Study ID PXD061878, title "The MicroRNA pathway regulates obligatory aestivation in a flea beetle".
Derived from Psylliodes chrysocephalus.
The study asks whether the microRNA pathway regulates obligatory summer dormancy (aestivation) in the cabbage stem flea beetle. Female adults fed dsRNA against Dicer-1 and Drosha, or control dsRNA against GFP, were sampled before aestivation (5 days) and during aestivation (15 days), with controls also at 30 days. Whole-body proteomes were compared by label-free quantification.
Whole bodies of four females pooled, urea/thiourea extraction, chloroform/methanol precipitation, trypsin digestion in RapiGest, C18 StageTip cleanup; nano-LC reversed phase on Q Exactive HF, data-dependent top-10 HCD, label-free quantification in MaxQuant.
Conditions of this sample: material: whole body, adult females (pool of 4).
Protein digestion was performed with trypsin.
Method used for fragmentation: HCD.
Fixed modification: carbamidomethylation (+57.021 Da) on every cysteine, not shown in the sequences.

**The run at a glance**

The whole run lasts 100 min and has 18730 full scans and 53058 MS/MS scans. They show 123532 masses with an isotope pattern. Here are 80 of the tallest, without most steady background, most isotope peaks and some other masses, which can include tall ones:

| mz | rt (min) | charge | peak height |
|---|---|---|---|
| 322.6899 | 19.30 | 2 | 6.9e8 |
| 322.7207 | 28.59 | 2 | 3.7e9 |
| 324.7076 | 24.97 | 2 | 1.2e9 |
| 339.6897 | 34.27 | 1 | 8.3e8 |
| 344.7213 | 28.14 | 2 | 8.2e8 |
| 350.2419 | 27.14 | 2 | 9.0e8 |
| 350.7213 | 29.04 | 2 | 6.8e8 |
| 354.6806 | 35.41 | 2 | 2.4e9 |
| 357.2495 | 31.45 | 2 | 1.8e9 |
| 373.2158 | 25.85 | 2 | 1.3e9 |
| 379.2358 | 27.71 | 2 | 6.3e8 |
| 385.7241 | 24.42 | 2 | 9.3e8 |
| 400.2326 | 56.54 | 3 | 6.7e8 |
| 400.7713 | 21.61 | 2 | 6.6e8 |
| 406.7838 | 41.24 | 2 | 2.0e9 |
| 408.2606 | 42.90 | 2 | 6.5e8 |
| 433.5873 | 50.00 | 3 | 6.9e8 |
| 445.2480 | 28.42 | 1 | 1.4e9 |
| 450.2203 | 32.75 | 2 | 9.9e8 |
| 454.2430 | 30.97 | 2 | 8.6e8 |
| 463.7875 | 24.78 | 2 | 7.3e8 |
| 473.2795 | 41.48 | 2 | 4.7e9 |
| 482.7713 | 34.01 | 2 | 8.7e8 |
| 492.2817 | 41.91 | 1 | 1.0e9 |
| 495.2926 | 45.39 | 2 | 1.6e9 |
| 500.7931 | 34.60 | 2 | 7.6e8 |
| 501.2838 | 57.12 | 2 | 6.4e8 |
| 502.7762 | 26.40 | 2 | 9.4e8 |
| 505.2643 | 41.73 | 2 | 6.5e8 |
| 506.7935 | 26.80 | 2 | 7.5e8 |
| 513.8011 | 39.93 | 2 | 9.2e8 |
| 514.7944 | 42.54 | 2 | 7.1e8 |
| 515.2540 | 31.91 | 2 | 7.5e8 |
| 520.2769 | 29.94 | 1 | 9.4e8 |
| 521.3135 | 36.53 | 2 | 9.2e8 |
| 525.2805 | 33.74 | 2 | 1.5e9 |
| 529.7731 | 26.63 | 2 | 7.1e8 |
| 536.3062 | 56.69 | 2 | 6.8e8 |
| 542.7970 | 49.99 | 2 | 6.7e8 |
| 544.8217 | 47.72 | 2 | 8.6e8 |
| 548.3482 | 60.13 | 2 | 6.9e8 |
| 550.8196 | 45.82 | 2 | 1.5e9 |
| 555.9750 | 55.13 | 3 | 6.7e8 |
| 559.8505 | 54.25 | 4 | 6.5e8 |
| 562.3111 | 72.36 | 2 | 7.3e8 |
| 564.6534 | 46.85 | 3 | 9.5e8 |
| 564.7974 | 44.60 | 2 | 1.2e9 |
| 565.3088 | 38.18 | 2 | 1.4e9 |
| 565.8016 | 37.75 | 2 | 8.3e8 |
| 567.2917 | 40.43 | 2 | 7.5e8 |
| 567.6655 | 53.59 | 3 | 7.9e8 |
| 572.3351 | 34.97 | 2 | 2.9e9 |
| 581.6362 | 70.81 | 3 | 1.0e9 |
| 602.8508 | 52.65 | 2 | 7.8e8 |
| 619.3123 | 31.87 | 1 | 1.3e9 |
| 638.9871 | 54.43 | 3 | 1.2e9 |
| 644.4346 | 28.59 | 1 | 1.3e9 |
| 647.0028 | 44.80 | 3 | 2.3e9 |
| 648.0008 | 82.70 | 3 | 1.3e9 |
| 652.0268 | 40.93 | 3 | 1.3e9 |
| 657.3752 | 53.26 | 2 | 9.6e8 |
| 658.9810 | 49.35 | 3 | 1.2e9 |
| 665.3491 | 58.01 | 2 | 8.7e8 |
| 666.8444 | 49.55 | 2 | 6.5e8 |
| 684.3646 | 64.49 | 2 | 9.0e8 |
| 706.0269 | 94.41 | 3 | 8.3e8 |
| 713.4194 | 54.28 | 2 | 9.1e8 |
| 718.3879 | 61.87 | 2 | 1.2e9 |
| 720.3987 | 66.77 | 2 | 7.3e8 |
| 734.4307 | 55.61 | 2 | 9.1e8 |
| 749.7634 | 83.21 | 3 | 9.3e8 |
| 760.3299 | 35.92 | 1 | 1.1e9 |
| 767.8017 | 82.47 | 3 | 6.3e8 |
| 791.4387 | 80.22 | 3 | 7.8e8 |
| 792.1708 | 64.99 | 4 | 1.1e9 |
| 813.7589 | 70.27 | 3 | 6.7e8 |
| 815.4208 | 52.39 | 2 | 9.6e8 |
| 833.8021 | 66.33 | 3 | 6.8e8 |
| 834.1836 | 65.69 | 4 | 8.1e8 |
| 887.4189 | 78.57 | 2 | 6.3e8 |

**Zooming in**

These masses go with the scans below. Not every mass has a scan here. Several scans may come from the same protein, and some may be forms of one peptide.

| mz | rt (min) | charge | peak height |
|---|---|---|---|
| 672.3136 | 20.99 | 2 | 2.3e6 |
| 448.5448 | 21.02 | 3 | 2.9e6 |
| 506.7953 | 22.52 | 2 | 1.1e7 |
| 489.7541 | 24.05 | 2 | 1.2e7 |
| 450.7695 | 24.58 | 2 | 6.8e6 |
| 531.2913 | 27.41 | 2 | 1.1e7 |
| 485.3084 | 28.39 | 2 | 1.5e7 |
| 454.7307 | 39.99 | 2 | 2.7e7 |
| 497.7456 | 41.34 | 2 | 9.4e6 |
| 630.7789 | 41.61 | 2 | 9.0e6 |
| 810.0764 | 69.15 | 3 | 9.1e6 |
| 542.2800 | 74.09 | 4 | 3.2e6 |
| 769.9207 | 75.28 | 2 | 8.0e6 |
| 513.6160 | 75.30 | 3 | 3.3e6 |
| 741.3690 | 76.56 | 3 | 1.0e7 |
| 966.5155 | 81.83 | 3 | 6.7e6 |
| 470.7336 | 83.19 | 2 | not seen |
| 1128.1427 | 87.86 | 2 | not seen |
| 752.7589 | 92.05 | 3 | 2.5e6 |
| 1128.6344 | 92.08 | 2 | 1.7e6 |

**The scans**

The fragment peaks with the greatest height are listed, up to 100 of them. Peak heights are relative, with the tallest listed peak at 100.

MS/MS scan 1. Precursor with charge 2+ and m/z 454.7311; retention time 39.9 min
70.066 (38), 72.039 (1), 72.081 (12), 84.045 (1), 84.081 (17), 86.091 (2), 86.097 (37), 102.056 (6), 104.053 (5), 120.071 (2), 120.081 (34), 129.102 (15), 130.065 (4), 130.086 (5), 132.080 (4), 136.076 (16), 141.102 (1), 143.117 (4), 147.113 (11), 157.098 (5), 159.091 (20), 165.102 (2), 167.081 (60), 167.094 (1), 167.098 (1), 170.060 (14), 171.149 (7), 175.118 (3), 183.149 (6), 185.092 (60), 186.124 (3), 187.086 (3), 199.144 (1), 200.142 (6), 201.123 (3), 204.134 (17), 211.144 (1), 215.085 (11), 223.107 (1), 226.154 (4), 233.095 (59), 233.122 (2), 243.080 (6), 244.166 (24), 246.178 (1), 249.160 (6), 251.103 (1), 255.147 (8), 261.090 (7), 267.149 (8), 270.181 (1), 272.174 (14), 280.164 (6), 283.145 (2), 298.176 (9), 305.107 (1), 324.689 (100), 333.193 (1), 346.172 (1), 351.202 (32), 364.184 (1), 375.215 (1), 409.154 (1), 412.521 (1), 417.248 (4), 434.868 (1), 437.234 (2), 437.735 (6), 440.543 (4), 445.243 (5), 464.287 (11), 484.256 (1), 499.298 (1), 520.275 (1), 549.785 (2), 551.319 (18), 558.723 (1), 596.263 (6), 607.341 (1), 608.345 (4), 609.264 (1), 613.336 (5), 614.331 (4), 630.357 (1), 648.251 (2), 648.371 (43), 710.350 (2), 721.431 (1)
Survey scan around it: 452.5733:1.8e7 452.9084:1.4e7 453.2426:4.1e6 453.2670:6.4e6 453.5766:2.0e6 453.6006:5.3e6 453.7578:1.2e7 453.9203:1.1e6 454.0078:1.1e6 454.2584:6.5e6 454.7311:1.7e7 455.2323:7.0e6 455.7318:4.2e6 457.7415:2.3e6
Ions assigned:
mz,ion
70.066,imm P
84.045,imm E-18
84.081,imm K-17
86.097,imm L/I
102.056,a1
104.053,imm M
120.081,imm F
129.102,y1-18
130.086,y1-17
147.113,y1
157.098,internal-PS-28
167.081,internal-PS-18
185.092,internal-PS
186.124,y2-18
201.123,internal-SI
204.134,y2
233.095,a2
243.080,b2-18
261.090,b2
280.164,internal-PSI-18
298.176,internal-PSI
324.689,y6^2
333.193,y3-18
351.202,y3
445.243,internal-PSIF
464.287,y4
551.319,y5
630.357,y6-18
648.371,y6
Call: EMPSIFGK
Est. probability: 99%

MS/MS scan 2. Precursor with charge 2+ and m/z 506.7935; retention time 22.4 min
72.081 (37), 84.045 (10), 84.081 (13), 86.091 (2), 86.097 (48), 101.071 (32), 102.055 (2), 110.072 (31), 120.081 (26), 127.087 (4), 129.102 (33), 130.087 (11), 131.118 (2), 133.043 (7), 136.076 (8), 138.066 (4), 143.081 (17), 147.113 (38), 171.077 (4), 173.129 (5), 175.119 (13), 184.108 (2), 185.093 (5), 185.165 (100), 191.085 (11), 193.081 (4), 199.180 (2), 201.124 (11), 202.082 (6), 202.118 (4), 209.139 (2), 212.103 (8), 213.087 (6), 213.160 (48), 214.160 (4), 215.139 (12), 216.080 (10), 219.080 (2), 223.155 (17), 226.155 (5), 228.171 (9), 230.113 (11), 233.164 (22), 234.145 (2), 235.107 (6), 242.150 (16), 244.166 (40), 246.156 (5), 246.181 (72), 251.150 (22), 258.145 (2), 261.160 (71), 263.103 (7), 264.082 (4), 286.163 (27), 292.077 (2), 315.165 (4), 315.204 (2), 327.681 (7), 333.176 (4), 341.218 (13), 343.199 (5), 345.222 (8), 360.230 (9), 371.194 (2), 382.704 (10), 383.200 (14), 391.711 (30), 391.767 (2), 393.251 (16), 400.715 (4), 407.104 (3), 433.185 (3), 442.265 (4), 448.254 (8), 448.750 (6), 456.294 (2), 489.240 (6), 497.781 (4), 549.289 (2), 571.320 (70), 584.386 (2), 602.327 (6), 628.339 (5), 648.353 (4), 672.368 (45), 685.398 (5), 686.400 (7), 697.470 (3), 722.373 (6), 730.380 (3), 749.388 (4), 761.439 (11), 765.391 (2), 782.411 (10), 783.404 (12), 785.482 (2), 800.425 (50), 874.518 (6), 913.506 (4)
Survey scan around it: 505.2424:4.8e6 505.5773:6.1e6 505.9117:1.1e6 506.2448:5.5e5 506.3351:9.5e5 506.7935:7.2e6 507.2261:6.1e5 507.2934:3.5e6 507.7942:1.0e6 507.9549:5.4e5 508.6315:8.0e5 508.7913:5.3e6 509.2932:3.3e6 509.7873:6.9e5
Ions assigned:
mz,ion
72.081,imm V
84.045,imm E-18
86.097,imm L/I
101.071,imm Q
102.055,imm E
175.119,y1
185.165,a2
202.118,internal-QT-28
212.103,internal-QT-18
213.160,b2
230.113,internal-QT
242.150,internal-LQ
246.156,y2
286.163,y5^2
327.681,y6-18^2
341.218,b3
343.199,internal-LQT
345.222,y3
391.711,y7-18^2
400.715,y7^2
442.265,b4
448.254,y8-18^2
448.750,y8-17^2
571.320,y5
672.368,y6
782.411,y7-18
783.404,y7-17
800.425,y7
913.506,y8
Call: VLQTPEVAR
Est. probability: 99%
Probable second peptide in the scan: HLLTTLGEK/2 at m/z 506.30, with y1 147.113, b2 251.150, y3 333.176, y6 648.353, y7 761.439, y8 874.518

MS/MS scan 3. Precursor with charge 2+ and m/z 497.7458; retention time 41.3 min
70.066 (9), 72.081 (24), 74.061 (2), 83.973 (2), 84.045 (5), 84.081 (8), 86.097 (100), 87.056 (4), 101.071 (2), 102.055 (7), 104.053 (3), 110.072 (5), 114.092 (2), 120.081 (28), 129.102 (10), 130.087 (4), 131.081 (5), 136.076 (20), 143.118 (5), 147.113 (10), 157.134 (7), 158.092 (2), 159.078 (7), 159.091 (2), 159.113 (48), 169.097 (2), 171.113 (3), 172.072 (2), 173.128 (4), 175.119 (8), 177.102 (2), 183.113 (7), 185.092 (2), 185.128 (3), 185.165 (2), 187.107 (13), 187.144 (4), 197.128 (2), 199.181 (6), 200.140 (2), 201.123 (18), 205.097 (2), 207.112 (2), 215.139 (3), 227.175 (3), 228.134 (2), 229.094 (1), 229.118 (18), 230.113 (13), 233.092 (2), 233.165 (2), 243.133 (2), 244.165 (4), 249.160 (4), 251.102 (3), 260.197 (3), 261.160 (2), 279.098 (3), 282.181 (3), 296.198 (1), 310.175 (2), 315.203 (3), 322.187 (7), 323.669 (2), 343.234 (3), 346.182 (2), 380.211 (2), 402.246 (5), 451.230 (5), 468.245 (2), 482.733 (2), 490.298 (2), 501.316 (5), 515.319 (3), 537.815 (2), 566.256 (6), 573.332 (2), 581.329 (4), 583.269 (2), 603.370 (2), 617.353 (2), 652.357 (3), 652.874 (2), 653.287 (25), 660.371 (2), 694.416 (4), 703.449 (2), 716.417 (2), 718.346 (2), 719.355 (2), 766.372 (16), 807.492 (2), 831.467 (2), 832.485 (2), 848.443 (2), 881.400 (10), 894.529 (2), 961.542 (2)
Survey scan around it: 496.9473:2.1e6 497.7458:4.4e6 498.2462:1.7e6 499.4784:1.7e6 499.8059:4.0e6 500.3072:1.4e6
Ions assigned:
mz,ion
84.045,imm E-18
86.097,imm L/I
102.055,imm E
120.081,imm F
158.092,y1-17
175.119,y1
201.123,a2
229.118,b2
322.187,y2
451.230,y3
566.256,y4
653.287,y5
766.372,y6
881.400,y7
Call: LDISDEFR
Est. probability: 99%

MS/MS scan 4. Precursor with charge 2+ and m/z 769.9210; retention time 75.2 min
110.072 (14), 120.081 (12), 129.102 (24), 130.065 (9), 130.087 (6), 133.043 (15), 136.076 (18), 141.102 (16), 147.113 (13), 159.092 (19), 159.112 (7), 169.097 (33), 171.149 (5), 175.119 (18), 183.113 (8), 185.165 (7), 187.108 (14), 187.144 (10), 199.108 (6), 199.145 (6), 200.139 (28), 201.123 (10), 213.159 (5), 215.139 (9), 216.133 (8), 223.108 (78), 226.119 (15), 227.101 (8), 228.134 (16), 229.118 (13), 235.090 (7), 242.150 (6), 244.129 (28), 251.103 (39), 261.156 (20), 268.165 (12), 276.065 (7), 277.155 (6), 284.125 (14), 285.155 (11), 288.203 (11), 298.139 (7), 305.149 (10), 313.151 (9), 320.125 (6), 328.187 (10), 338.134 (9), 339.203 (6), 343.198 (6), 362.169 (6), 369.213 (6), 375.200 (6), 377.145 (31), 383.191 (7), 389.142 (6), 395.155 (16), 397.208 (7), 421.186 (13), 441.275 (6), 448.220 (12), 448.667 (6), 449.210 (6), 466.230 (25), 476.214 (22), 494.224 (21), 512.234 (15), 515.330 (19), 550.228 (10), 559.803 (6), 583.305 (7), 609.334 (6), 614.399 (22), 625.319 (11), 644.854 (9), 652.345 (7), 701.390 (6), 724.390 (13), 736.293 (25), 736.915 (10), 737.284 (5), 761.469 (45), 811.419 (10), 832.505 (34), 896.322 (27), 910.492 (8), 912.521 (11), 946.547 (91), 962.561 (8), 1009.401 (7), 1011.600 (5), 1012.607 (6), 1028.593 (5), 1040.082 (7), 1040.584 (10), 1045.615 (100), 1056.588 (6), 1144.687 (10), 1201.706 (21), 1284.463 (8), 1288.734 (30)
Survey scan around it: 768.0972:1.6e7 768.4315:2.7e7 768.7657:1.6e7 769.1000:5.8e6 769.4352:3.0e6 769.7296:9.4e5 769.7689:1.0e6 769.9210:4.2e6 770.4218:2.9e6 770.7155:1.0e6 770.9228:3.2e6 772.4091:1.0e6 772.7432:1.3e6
Ions assigned:
mz,ion
120.081,imm F
136.076,imm Y
171.149,internal-VV-28
175.119,y1
199.145,internal-VV
200.139,internal-NI-28
223.108,a2
226.119,internal-SGV-18
228.134,internal-NI
244.129,internal-SGV
251.103,b2
285.155,internal-VNA
288.203,y2
320.125,b3-18
338.134,b3
343.198,internal-SGVV
377.145,b4-18
395.155,b4
466.230,a5
476.214,b5-18
494.224,b5
515.330,y4
614.399,y5
761.469,y6
832.505,y7
946.547,y8
1028.593,y9-17
1045.615,y9
1144.687,y10
1201.706,y11
1288.734,y12
Call: SYSGVVNAFVNILR
Est. probability: 99%
Probable second peptide in the scan: VSPEGIDIVLDCLCGEECNK/3 at m/z 769.68, with y1 147.113, b2 187.108, y2 261.156, y3 421.186, y4 550.228, b6 583.305, y6 736.293, b8 811.419, y7 896.322, b9 910.492, y8 1009.401, y10 1284.463

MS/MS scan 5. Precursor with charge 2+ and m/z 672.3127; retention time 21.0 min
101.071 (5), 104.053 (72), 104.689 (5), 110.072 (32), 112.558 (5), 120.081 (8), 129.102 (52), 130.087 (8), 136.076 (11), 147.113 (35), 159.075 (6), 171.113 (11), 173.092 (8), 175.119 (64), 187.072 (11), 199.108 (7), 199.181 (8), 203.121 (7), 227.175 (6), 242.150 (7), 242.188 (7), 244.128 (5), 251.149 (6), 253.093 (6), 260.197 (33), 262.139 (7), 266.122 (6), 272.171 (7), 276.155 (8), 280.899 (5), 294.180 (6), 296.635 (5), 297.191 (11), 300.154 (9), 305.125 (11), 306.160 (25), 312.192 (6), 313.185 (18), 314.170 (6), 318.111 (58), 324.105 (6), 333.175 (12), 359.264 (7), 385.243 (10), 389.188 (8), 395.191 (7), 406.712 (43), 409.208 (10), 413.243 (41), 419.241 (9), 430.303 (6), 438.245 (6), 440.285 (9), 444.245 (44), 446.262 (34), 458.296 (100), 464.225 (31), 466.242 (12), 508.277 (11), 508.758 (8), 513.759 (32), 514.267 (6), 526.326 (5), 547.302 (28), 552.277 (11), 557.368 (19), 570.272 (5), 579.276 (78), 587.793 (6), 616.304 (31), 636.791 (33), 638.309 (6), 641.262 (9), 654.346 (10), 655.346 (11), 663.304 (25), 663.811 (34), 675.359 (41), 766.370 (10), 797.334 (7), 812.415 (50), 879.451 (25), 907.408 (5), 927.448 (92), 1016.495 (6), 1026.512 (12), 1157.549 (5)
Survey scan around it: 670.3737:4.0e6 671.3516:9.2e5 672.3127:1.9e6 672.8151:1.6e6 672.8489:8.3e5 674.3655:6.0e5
Ions assigned:
mz,ion
101.071,imm Q
104.053,imm M
110.072,imm H
159.075,a2
175.119,y1
187.072,b2
242.150,internal-QL
253.093,internal-DH
266.122,internal-HQ
306.160,y2
318.111,b3
406.712,y6^2
419.241,y3
464.225,y7^2
513.759,y8^2
547.302,y4
570.272,y9-18^2
579.276,y9^2
636.791,y10^2
663.304,parent-18^2
663.811,parent-18^2+i
675.359,y5
797.334,b7
812.415,y6
927.448,y7
1026.512,y8
1157.549,y9
Call: ADMVDHQQLMR
Est. probability: 99%

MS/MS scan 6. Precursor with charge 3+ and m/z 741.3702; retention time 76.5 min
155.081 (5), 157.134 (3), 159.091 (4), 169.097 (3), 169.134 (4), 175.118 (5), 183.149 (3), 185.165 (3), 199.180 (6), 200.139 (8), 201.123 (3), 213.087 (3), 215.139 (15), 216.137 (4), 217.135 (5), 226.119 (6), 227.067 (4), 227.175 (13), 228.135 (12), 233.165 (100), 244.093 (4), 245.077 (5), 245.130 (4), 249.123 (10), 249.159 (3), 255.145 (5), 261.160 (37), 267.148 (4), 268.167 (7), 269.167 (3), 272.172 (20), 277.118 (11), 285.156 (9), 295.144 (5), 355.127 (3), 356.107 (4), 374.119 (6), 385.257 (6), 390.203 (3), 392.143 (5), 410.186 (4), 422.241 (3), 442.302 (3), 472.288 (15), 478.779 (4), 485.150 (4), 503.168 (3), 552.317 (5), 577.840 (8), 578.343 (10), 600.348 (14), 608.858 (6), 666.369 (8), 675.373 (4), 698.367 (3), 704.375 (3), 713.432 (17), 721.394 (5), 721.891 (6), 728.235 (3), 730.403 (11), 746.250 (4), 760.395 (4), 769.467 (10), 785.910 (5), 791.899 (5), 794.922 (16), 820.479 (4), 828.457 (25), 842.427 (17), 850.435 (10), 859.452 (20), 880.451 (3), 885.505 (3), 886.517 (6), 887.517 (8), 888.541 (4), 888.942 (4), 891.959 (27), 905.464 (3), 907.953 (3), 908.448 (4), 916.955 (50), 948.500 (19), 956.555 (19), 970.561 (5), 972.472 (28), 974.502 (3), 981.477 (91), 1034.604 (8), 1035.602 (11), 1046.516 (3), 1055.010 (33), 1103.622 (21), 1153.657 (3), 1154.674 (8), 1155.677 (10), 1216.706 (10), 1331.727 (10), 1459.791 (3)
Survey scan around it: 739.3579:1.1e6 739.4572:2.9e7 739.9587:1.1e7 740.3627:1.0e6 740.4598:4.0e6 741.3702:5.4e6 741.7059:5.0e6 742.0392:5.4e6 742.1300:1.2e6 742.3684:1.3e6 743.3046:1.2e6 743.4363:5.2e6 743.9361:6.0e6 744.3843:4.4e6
Ions assigned:
mz,ion
175.118,y1
201.123,internal-SL
227.067,internal-ED-18
228.135,y4-17^2
233.165,a2
244.093,internal-QD
245.077,internal-ED
249.123,internal-FE-28
255.145,y2-17
261.160,b2
272.172,y2
277.118,internal-FE
356.107,internal-EDE-18
374.119,internal-EDE
385.257,y3
390.203,b3
392.143,internal-FED
472.288,y4
478.779,y8^2
552.317,y9^2
600.348,y5
608.858,y10^2
666.369,y11^2
713.432,y6
721.394,y12-18^2
721.891,y12-17^2
730.403,y12^2
785.910,y13-18^2
794.922,y13^2
828.457,y7
850.435,y14-18^2
907.953,y15-18^2
908.448,y15-17^2
916.955,y15^2
956.555,y8
972.472,y16-18^2
981.477,y16^2
1055.010,y17^2
1103.622,y9
1216.706,y10
1331.727,y11
1459.791,y12
Call: LFEDEEQDLFKDLQSLPR
Est. probability: 99%

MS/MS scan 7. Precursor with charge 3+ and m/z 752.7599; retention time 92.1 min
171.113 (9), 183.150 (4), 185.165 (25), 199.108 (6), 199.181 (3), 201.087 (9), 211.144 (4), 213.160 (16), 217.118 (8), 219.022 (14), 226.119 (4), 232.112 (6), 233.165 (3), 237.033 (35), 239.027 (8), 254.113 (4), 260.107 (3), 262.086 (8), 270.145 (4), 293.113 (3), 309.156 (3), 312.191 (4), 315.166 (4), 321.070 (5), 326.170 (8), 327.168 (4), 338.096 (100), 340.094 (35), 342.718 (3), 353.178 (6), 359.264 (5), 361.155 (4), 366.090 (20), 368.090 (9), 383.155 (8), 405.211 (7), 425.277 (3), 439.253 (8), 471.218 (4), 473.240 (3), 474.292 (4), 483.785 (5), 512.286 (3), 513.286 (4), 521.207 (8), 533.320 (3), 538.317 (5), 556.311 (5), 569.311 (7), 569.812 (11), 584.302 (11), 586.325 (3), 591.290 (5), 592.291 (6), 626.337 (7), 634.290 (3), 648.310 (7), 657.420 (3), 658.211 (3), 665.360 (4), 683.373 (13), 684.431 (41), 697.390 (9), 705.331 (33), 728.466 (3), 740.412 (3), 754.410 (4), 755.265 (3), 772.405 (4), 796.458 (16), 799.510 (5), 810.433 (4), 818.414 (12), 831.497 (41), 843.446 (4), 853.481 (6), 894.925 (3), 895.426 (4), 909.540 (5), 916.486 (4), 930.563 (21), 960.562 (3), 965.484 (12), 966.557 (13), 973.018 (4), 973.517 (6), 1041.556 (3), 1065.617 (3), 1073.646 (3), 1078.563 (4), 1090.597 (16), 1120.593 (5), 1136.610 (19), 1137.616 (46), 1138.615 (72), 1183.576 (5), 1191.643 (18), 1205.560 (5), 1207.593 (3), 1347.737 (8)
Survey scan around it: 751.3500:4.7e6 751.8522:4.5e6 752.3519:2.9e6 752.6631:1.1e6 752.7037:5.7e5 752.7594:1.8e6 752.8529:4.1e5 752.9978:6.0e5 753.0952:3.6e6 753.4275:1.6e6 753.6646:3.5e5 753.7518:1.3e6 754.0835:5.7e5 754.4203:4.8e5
Ions assigned:
mz,ion
185.165,a2
213.160,b2
326.170,internal-PLD
342.718,y6^2
359.264,y3
361.155,internal-VTC
439.253,internal-PLDL
473.240,internal-FPLD
474.292,y4
665.360,b8-18
683.373,b8
684.431,y6
796.458,b9
831.497,y7
909.540,b10
930.563,y8
966.557,b11
1065.617,b12
1090.597,y9
1191.643,y10
1347.737,y12
Call: IVN[+0.9840]GGIAGIIGVTCVFPLDLVK
Est. probability: 90%

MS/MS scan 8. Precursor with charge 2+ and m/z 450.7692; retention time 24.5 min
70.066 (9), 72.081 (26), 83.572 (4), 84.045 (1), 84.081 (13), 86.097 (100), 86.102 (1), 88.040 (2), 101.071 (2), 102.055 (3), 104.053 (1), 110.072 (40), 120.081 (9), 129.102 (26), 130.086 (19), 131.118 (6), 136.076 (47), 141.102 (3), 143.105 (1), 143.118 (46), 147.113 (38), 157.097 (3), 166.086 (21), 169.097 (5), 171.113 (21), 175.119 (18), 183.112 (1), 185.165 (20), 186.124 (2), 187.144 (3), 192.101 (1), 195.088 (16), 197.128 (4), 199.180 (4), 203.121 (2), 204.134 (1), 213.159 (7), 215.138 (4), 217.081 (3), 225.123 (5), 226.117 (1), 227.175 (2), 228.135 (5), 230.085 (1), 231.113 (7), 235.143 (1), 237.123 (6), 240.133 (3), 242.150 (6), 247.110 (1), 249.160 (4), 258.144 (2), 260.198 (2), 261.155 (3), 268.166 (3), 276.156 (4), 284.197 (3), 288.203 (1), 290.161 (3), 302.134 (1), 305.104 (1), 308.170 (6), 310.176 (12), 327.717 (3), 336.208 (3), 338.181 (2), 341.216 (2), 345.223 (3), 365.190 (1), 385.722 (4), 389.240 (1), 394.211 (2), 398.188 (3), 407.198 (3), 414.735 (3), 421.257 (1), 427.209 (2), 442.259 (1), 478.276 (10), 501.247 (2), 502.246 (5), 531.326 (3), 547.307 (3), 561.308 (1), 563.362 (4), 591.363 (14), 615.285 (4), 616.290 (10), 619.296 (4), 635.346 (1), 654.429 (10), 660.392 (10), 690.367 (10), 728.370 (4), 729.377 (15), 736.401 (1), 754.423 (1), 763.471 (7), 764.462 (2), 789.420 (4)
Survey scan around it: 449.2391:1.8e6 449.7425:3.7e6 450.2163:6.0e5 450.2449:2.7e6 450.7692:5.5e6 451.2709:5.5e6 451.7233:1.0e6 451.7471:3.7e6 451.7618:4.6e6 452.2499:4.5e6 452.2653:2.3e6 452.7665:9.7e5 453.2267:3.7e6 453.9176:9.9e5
Ions assigned:
mz,ion
84.081,imm K-17
86.097,imm L/I
110.072,imm H
129.102,y1-18
130.086,y1-17
136.076,imm Y
143.118,internal-GI-28
147.113,y1
171.113,internal-GI
195.088,b2
199.180,internal-II-28
227.175,internal-II
284.197,internal-GII
290.161,b3-18
308.170,b3
310.176,y2
341.216,internal-GIIG
421.257,b4
442.259,parent-17^2
478.276,b5
591.363,b6
754.423,b7
763.471,y7
Call: HGIIGLYK
Est. probability: 99%

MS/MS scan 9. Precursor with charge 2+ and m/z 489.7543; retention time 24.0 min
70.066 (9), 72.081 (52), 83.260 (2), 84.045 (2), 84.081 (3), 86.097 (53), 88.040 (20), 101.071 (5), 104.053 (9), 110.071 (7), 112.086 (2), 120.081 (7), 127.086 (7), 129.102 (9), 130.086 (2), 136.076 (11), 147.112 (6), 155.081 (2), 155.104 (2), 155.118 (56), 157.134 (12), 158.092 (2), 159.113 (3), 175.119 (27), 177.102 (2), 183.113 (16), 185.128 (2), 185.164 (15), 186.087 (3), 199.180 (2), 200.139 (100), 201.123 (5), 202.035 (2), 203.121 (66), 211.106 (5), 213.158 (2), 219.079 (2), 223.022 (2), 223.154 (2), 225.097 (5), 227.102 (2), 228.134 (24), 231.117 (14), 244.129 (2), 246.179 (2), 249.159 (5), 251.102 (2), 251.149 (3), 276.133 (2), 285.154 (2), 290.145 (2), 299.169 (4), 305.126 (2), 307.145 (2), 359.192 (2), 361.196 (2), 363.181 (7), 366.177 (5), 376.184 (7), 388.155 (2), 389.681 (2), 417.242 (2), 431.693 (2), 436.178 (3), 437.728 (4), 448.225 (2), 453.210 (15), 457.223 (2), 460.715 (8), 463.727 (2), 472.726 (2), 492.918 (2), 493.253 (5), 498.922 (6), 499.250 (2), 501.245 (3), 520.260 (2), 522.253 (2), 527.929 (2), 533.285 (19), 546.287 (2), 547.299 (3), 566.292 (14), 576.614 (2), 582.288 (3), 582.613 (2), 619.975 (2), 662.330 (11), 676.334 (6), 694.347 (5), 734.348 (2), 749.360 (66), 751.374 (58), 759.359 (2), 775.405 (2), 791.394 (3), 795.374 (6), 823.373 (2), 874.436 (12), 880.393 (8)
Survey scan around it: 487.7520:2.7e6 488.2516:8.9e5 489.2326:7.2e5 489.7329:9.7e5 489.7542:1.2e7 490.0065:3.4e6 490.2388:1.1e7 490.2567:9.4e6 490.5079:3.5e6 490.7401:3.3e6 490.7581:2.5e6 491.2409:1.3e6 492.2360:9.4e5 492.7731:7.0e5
Ions assigned:
mz,ion
84.045,imm Q-17
86.097,imm L/I
88.040,imm D
101.071,imm Q
112.086,imm R-17
136.076,imm Y
158.092,y1-17
175.119,y1
200.139,a2
211.106,b2-17
228.134,b2
285.154,b3
290.145,y2
299.169,internal-LGQ
376.184,y6^2
436.178,y3-17
453.210,y3
566.292,y4
676.334,y5-18
694.347,y5
734.348,y6-17
751.374,y6
Call: NLGQIYDR
Est. probability: 99%
Probable second peptide in the scan: VMSEGLGMR/2 at m/z 490.24, with b2 231.117, y3 363.181, y5 533.285, y6 662.330, y7 749.360

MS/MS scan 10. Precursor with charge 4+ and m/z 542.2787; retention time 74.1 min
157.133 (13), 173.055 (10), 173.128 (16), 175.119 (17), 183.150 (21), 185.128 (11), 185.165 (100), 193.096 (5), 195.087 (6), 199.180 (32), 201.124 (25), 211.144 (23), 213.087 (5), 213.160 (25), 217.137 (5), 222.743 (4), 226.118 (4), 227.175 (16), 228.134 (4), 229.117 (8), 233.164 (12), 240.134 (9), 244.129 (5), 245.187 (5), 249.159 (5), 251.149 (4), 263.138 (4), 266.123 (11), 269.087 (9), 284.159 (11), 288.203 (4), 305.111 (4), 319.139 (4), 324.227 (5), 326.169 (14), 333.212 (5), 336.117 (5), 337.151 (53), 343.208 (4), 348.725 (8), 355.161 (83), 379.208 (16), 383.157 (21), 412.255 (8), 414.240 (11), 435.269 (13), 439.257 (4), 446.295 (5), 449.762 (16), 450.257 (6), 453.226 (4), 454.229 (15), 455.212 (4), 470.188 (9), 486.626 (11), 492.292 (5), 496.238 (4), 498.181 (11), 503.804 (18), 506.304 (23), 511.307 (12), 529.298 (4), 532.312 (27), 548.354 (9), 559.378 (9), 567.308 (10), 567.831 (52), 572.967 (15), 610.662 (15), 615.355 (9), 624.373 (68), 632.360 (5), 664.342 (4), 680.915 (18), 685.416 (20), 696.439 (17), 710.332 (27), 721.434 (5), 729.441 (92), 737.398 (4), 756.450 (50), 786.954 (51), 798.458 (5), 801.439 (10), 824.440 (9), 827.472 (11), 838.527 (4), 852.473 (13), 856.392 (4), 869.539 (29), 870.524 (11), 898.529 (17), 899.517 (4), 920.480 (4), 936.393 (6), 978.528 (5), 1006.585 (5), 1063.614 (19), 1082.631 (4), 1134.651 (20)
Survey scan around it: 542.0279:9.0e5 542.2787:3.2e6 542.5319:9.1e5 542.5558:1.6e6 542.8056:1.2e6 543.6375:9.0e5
Ions assigned:
mz,ion
173.055,b2
333.212,y3
336.117,b3
348.725,y6^2
414.240,y7^2
446.295,y4
449.762,y8^2
506.304,y9^2
559.378,y5
572.967,y15^3
610.662,y16^3
615.355,y11^2
696.439,y6
737.398,y13^2
801.439,y14^2
827.472,y7
898.529,y8
936.393,b8
1082.631,y10
Call: DGYLDKDEFALAMHLISVK selected as M+1
Est. probability: 90%

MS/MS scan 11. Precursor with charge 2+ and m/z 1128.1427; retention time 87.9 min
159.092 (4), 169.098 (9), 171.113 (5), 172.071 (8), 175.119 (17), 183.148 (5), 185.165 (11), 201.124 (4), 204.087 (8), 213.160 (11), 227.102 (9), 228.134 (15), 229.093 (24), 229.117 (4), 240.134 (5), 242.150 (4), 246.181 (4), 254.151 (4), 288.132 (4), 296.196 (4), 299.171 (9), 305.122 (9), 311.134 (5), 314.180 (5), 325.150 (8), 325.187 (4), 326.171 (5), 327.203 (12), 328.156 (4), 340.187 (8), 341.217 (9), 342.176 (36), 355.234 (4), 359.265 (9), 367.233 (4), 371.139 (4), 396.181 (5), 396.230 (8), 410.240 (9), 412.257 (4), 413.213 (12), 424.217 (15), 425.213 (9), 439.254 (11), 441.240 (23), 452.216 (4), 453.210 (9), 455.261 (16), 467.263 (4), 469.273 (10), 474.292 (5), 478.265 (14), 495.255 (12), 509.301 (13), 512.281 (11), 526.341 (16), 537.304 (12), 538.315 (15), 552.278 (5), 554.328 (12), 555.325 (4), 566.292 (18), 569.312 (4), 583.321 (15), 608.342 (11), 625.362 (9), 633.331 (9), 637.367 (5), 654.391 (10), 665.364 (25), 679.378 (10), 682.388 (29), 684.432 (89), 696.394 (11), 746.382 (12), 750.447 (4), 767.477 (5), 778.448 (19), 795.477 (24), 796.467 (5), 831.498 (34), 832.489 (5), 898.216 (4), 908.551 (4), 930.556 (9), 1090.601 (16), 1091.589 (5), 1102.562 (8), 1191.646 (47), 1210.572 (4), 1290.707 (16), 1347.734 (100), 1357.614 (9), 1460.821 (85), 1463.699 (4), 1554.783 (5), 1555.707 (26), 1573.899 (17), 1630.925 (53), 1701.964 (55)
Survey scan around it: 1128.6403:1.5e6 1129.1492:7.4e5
Compared with scan 7, the neutral mass is about 0.99 Da lighter. The peaks in common include scan 7's y3, y4, y6, y7, y8, y9, y10 and y12. Shifted by that mass: scan 7's b8 to 682.388, b9 to 795.477, b10 to 908.551.
Ions assigned:
mz,ion
171.113,internal-GI
172.071,internal-NG
185.165,a2
201.124,internal-VT
213.160,b2
228.134,internal-GGI
229.093,internal-NGG
229.117,internal-LD
242.150,internal-GIA
246.181,y2
299.171,internal-GGIA
326.171,internal-PLD
327.203,b3
341.217,internal-GIIG
342.176,internal-NGGI
355.234,internal-IAGI
359.265,y3
424.217,b5-17
439.254,internal-PLDL
441.240,b5
474.292,y4
537.304,b6-17
554.328,b6
608.342,b7-17
625.362,b7
654.391,a8
665.364,b8-17
682.388,b8
684.432,y6
767.477,a9
778.448,b9-17
795.477,b9
831.498,y7
908.551,b10
930.556,y8
1090.601,y9
1191.646,y10
1290.707,y11
1347.734,y12
1460.821,y13
1573.899,y14
1630.925,y15
1701.964,y16
Call: IVNGGIAGIIGVTCVFPLDLVK
Est. probability: 99%

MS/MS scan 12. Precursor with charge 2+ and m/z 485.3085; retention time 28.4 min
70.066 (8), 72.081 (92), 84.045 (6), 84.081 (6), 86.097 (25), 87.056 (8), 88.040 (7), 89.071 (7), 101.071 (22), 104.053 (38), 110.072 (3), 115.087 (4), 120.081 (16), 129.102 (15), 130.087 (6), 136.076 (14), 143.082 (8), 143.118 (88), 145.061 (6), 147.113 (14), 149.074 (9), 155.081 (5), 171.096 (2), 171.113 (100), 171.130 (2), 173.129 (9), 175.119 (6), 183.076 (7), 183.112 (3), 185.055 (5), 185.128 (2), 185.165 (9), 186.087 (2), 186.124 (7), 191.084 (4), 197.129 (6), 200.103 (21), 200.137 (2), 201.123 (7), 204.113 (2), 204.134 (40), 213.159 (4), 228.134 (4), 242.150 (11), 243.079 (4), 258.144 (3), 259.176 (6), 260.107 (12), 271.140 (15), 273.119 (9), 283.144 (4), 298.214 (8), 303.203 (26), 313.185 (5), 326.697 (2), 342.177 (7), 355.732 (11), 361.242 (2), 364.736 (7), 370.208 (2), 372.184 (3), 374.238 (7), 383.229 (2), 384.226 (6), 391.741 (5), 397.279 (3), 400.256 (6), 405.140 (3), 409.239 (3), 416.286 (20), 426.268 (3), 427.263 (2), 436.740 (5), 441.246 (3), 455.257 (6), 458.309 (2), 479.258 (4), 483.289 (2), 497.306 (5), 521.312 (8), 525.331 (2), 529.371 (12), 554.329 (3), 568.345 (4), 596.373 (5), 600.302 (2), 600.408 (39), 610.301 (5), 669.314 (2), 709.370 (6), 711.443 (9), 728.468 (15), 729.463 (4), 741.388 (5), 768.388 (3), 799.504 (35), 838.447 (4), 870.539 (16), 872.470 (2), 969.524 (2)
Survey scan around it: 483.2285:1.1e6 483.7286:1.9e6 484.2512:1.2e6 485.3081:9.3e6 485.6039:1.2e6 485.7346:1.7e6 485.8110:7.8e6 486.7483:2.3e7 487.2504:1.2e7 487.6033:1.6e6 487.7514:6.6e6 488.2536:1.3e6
Ions assigned:
mz,ion
72.081,imm V
84.045,imm Q-17
84.081,imm K-17
86.097,imm L/I
101.071,imm Q
115.087,internal-AA-28
129.102,y1-18
130.087,y1-17
143.082,internal-AA
143.118,a2
147.113,y1
171.113,b2
185.128,internal-AI
185.165,internal-LV-28
186.124,y2-18
200.103,internal-AQ
204.134,y2
213.159,internal-LV
242.150,b3
271.140,internal-AAQ
298.214,internal-AIL
303.203,y3
313.185,internal-QAI
342.177,internal-AAQA
364.736,y7^2
370.208,b4
384.226,internal-AQAI
391.741,y8-17^2
397.279,internal-AILV
400.256,y8^2
416.286,y4
426.268,internal-QAIL
427.263,y9-17^2
441.246,b5
529.371,y5
554.329,b6
600.408,y6
711.443,y7-17
728.468,y7
799.504,y8
870.539,y9
Call: VAAQAILVGK
Est. probability: 99%

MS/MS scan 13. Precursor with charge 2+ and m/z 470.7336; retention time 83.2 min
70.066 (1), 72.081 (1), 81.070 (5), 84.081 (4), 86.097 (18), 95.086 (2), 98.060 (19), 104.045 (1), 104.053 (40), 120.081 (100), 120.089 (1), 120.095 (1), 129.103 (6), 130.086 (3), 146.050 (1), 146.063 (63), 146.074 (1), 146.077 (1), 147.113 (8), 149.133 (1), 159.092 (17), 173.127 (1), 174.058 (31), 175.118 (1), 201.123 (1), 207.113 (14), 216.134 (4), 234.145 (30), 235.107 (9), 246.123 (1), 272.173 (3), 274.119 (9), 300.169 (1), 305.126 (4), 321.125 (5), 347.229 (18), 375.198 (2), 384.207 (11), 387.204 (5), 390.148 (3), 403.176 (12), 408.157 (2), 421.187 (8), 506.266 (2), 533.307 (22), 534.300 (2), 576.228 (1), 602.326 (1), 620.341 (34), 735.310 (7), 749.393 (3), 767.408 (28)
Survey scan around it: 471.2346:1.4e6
Ions assigned:
mz,ion
84.081,imm K-17
86.097,imm L/I
104.053,imm M
120.081,imm F
129.103,y1-18
130.086,y1-17
146.063,a1
147.113,y1
159.092,imm W
173.127,internal-LS-28
174.058,b1
201.123,internal-LS
207.113,internal-FS-28
216.134,y2-18
234.145,y2
235.107,internal-FS
246.123,internal-SW-28
274.119,internal-SW
300.169,internal-WL
321.125,b2
347.229,y3
375.198,y6-18^2
384.207,y6^2
387.204,internal-SWL
390.148,b3-18
403.176,internal-FSW-18
408.157,b3
421.187,internal-FSW
533.307,y4
576.228,b4-18
602.326,y5-18
620.341,y5
749.393,y6-18
767.408,y6
Call: [+42.0106]-MFSWLSK
Est. probability: 99%

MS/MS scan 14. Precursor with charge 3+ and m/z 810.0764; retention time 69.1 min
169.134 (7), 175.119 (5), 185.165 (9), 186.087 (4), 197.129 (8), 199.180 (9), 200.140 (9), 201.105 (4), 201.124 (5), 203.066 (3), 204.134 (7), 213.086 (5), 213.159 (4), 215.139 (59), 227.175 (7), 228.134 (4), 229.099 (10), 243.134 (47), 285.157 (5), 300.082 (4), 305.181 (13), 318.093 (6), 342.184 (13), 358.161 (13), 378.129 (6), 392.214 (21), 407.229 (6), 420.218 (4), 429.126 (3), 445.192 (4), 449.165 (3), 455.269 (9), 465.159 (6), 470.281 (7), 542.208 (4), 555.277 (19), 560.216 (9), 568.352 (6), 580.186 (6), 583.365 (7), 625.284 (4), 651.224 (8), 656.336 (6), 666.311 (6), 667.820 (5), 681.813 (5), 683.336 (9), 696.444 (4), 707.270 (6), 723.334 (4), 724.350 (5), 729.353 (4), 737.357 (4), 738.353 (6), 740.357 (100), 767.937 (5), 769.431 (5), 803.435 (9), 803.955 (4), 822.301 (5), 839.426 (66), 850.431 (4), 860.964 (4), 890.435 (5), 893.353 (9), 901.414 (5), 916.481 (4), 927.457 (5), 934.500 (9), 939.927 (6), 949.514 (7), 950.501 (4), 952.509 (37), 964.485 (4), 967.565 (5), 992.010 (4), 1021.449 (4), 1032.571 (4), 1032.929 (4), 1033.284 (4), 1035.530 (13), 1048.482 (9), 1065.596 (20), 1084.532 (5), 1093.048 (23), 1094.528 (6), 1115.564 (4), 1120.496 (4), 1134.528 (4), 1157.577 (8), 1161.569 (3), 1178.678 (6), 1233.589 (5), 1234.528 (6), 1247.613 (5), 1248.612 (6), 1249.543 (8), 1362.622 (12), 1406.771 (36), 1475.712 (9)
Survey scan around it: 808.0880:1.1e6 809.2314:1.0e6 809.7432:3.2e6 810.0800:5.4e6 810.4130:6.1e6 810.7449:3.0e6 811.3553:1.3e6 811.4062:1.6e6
Ions assigned:
mz,ion
185.165,internal-LV-28
186.087,internal-GQ
199.180,internal-IL-28
200.140,internal-AK
201.105,internal-PM-28
203.066,internal-DS
204.134,y2
213.159,internal-LV
215.139,a2
227.175,internal-IL
229.099,internal-PM
243.134,b2
285.157,internal-VGQ
300.082,internal-DSD-18
305.181,y3
318.093,internal-DSD
342.184,internal-PMI
358.161,b3
378.129,internal-DFD
392.214,y4
420.218,y8^2
445.192,b4
449.165,internal-DFDA
455.269,internal-PMIL
465.159,internal-DSDF
470.281,internal-KPMI
542.208,b5-18
555.277,y5
560.216,b5
568.352,internal-PMILL
666.311,y6-17
681.813,b12^2
683.336,y6
723.334,y7-17
729.353,b13-18^2
738.353,b13^2
740.357,y7
767.937,y14^2
839.426,y8
860.964,y16^2
893.353,b8
934.500,y17^2
952.509,y9
992.010,y18^2
1021.449,b9
1035.530,y19^2
1065.596,y10
1084.532,y20-17^2
1093.048,y20^2
1157.577,y21^2
1178.678,y11
1249.543,b11
1362.622,b12
1406.771,y13
1475.712,b13
Call: LEDSDFDAKPMILLVGQYSTGK selected as M+1
Est. probability: 99%

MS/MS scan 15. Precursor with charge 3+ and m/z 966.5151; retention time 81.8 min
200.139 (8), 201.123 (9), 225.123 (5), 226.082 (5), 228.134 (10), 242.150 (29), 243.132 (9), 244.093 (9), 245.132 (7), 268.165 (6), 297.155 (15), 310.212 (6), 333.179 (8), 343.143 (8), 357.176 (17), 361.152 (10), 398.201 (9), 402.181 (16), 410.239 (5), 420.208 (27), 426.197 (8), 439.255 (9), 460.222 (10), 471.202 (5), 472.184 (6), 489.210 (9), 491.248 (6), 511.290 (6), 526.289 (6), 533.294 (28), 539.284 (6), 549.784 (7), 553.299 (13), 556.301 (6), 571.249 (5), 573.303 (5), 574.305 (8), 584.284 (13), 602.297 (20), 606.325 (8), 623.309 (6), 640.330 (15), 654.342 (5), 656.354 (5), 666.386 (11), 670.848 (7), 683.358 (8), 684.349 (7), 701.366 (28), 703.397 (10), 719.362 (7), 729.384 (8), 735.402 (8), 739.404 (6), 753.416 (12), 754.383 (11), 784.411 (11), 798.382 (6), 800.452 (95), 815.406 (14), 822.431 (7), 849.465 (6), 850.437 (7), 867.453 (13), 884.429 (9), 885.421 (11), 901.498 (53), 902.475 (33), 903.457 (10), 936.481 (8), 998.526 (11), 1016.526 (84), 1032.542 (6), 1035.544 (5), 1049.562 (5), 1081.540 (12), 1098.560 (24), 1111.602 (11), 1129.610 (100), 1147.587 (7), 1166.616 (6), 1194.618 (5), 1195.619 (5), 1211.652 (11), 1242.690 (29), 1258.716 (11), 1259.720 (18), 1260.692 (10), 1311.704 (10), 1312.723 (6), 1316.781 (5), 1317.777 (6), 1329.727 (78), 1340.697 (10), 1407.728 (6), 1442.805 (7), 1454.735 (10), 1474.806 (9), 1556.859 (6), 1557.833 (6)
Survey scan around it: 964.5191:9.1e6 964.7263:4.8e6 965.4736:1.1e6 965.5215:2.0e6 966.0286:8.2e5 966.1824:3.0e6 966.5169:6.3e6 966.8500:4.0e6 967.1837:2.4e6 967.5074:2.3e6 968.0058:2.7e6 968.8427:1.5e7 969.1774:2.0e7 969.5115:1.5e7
Ions assigned:
mz,ion
200.139,internal-NI-28
201.123,internal-SL
225.123,b2-17
226.082,internal-EN-18
228.134,internal-NI
242.150,b2
243.132,internal-LE
244.093,internal-EN
268.165,internal-PGI
310.212,internal-PVL
333.179,y3
343.143,internal-CSL-18
357.176,internal-LEN
361.152,internal-CSL
398.201,internal-VNSP
402.181,b3
420.208,y4
439.255,internal-PVLE
460.222,internal-CSLV
471.202,b4-18
472.184,b4-17
489.210,b4
533.294,y5
553.299,internal-PVLEN
556.301,y11-18^2
574.305,a5
584.284,b5-18
602.297,b5
656.354,y13-18^2
666.386,internal-PVLENI
683.358,b6-18
701.366,b6
703.397,y7
798.382,b7-17
800.452,y8
815.406,b7
884.429,b8-18
885.421,b8-17
901.498,y9
998.526,y10-18
1016.526,y10
1081.540,b10-17
1098.560,b10
1111.602,y11-18
1129.610,y11
1194.618,b11-17
1195.619,b11-17+i
1211.652,b11
1242.690,y12
1311.704,y13-18
1329.727,y13
1340.697,b12
1442.805,y14
1454.735,b13
1556.859,y15
Call: LQCSLVNSPVLENISIIDTPGILSGEK selected as M+1
Est. probability: 99%

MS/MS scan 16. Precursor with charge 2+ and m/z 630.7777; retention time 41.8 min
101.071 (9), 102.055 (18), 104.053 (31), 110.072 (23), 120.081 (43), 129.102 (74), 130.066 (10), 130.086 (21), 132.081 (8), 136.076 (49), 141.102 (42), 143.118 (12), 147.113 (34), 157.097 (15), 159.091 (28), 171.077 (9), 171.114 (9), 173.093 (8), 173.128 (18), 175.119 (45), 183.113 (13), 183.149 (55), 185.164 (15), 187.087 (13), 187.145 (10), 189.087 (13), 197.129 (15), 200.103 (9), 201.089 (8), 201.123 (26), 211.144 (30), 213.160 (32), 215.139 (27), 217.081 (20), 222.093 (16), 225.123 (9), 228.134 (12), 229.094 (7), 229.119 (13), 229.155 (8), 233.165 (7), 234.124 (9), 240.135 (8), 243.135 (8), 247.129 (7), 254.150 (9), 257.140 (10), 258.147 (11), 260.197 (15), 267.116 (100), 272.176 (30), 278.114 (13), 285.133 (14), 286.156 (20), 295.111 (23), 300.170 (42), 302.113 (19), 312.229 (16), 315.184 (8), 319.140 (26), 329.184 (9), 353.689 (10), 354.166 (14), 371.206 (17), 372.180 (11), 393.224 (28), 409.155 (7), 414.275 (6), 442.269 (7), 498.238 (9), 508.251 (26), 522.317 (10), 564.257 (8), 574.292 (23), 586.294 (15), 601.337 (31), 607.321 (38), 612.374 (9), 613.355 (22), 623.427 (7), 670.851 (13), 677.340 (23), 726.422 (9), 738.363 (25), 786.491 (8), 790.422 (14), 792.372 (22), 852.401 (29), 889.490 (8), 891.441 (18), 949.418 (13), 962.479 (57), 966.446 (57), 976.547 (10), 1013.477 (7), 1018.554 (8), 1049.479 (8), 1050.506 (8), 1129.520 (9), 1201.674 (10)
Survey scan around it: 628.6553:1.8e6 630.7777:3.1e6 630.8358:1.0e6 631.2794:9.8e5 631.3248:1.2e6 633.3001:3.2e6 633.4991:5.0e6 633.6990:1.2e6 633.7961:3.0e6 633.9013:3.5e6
Ions assigned:
mz,ion
104.053,imm M
120.081,imm F
136.076,imm Y
175.119,y1
267.116,a2
295.111,b2
393.224,y3
409.155,b3
508.251,y4
607.321,y5
738.363,y6
852.401,y7
949.418,y8-17
966.446,y8
1129.520,y9
Call: MYNNMVDAFR
Est. probability: 99%

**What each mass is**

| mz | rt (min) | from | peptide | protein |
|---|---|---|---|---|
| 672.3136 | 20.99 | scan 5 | ADMVDHQQLMR | Achaete scute target 1 (A0A9P0CJ58) |
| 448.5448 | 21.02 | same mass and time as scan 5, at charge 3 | ADMVDHQQLMR | Achaete scute target 1 (A0A9P0CJ58) |
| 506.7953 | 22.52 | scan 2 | VLQTPEVAR | Achaete scute target 1 (A0A9P0CJ58) |
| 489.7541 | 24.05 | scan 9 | NLGQIYDR | Achaete scute target 1 (A0A9P0CJ58) |
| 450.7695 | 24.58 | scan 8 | HGIIGLYK | Mitochondrial glutamate carrier 2 (A0A9P0GGW2) |
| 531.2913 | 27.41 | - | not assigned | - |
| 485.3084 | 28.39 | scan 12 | VAAQAILVGK | Mitochondrial glutamate carrier 2 (A0A9P0GGW2) |
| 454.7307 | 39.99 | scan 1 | EMPSIFGK | Achaete scute target 1 (A0A9P0CJ58) |
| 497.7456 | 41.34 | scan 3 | LDISDEFR | Achaete scute target 1 (A0A9P0CJ58) |
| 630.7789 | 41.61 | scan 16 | MYNNMVDAFR | Mitochondrial glutamate carrier 2 (A0A9P0GGW2) |
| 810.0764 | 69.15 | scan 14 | LEDSDFDAKPMILLVGQYSTGK selected as M+1 | Achaete scute target 1 (A0A9P0CJ58) |
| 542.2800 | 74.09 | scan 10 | DGYLDKDEFALAMHLISVK selected as M+1 | a variant or close relative of Achaete scute target 1 (A0A9P0CJ58) |
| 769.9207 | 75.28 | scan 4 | SYSGVVNAFVNILR | Mitochondrial glutamate carrier 2 (A0A9P0GGW2) |
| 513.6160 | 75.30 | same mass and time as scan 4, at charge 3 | SYSGVVNAFVNILR | Mitochondrial glutamate carrier 2 (A0A9P0GGW2) |
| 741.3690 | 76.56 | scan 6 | LFEDEEQDLFKDLQSLPR | Achaete scute target 1 (A0A9P0CJ58) |
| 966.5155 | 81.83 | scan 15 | LQCSLVNSPVLENISIIDTPGILSGEK selected as M+1 | Achaete scute target 1 (A0A9P0CJ58) |
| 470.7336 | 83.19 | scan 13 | [+42.0106]-MFSWLSK | Achaete scute target 1 (A0A9P0CJ58) |
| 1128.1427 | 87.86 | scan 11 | IVNGGIAGIIGVTCVFPLDLVK | Mitochondrial glutamate carrier 2 (A0A9P0GGW2) |
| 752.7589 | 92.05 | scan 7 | IVN[+0.9840]GGIAGIIGVTCVFPLDLVK | Mitochondrial glutamate carrier 2 (A0A9P0GGW2) |
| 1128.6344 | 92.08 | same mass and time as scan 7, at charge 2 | IVN[+0.9840]GGIAGIIGVTCVFPLDLVK | Mitochondrial glutamate carrier 2 (A0A9P0GGW2) |

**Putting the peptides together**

- Scans 1, 2, 3, 5, 6, 9, 10, 13, 14 and 15: 10 peptides of Achaete scute target 1 (PSYICH_LOCUS4680, A0A9P0CJ58) or of its close relatives.
- Scans 4, 7, 8, 11, 12 and 16: 5 peptides of Mitochondrial glutamate carrier 2 (PSYICH_LOCUS8794, A0A9P0GGW2). These scans cover residues 14-35, 50-59, 142-151, 169-176 and 254-267 of its 310 residues.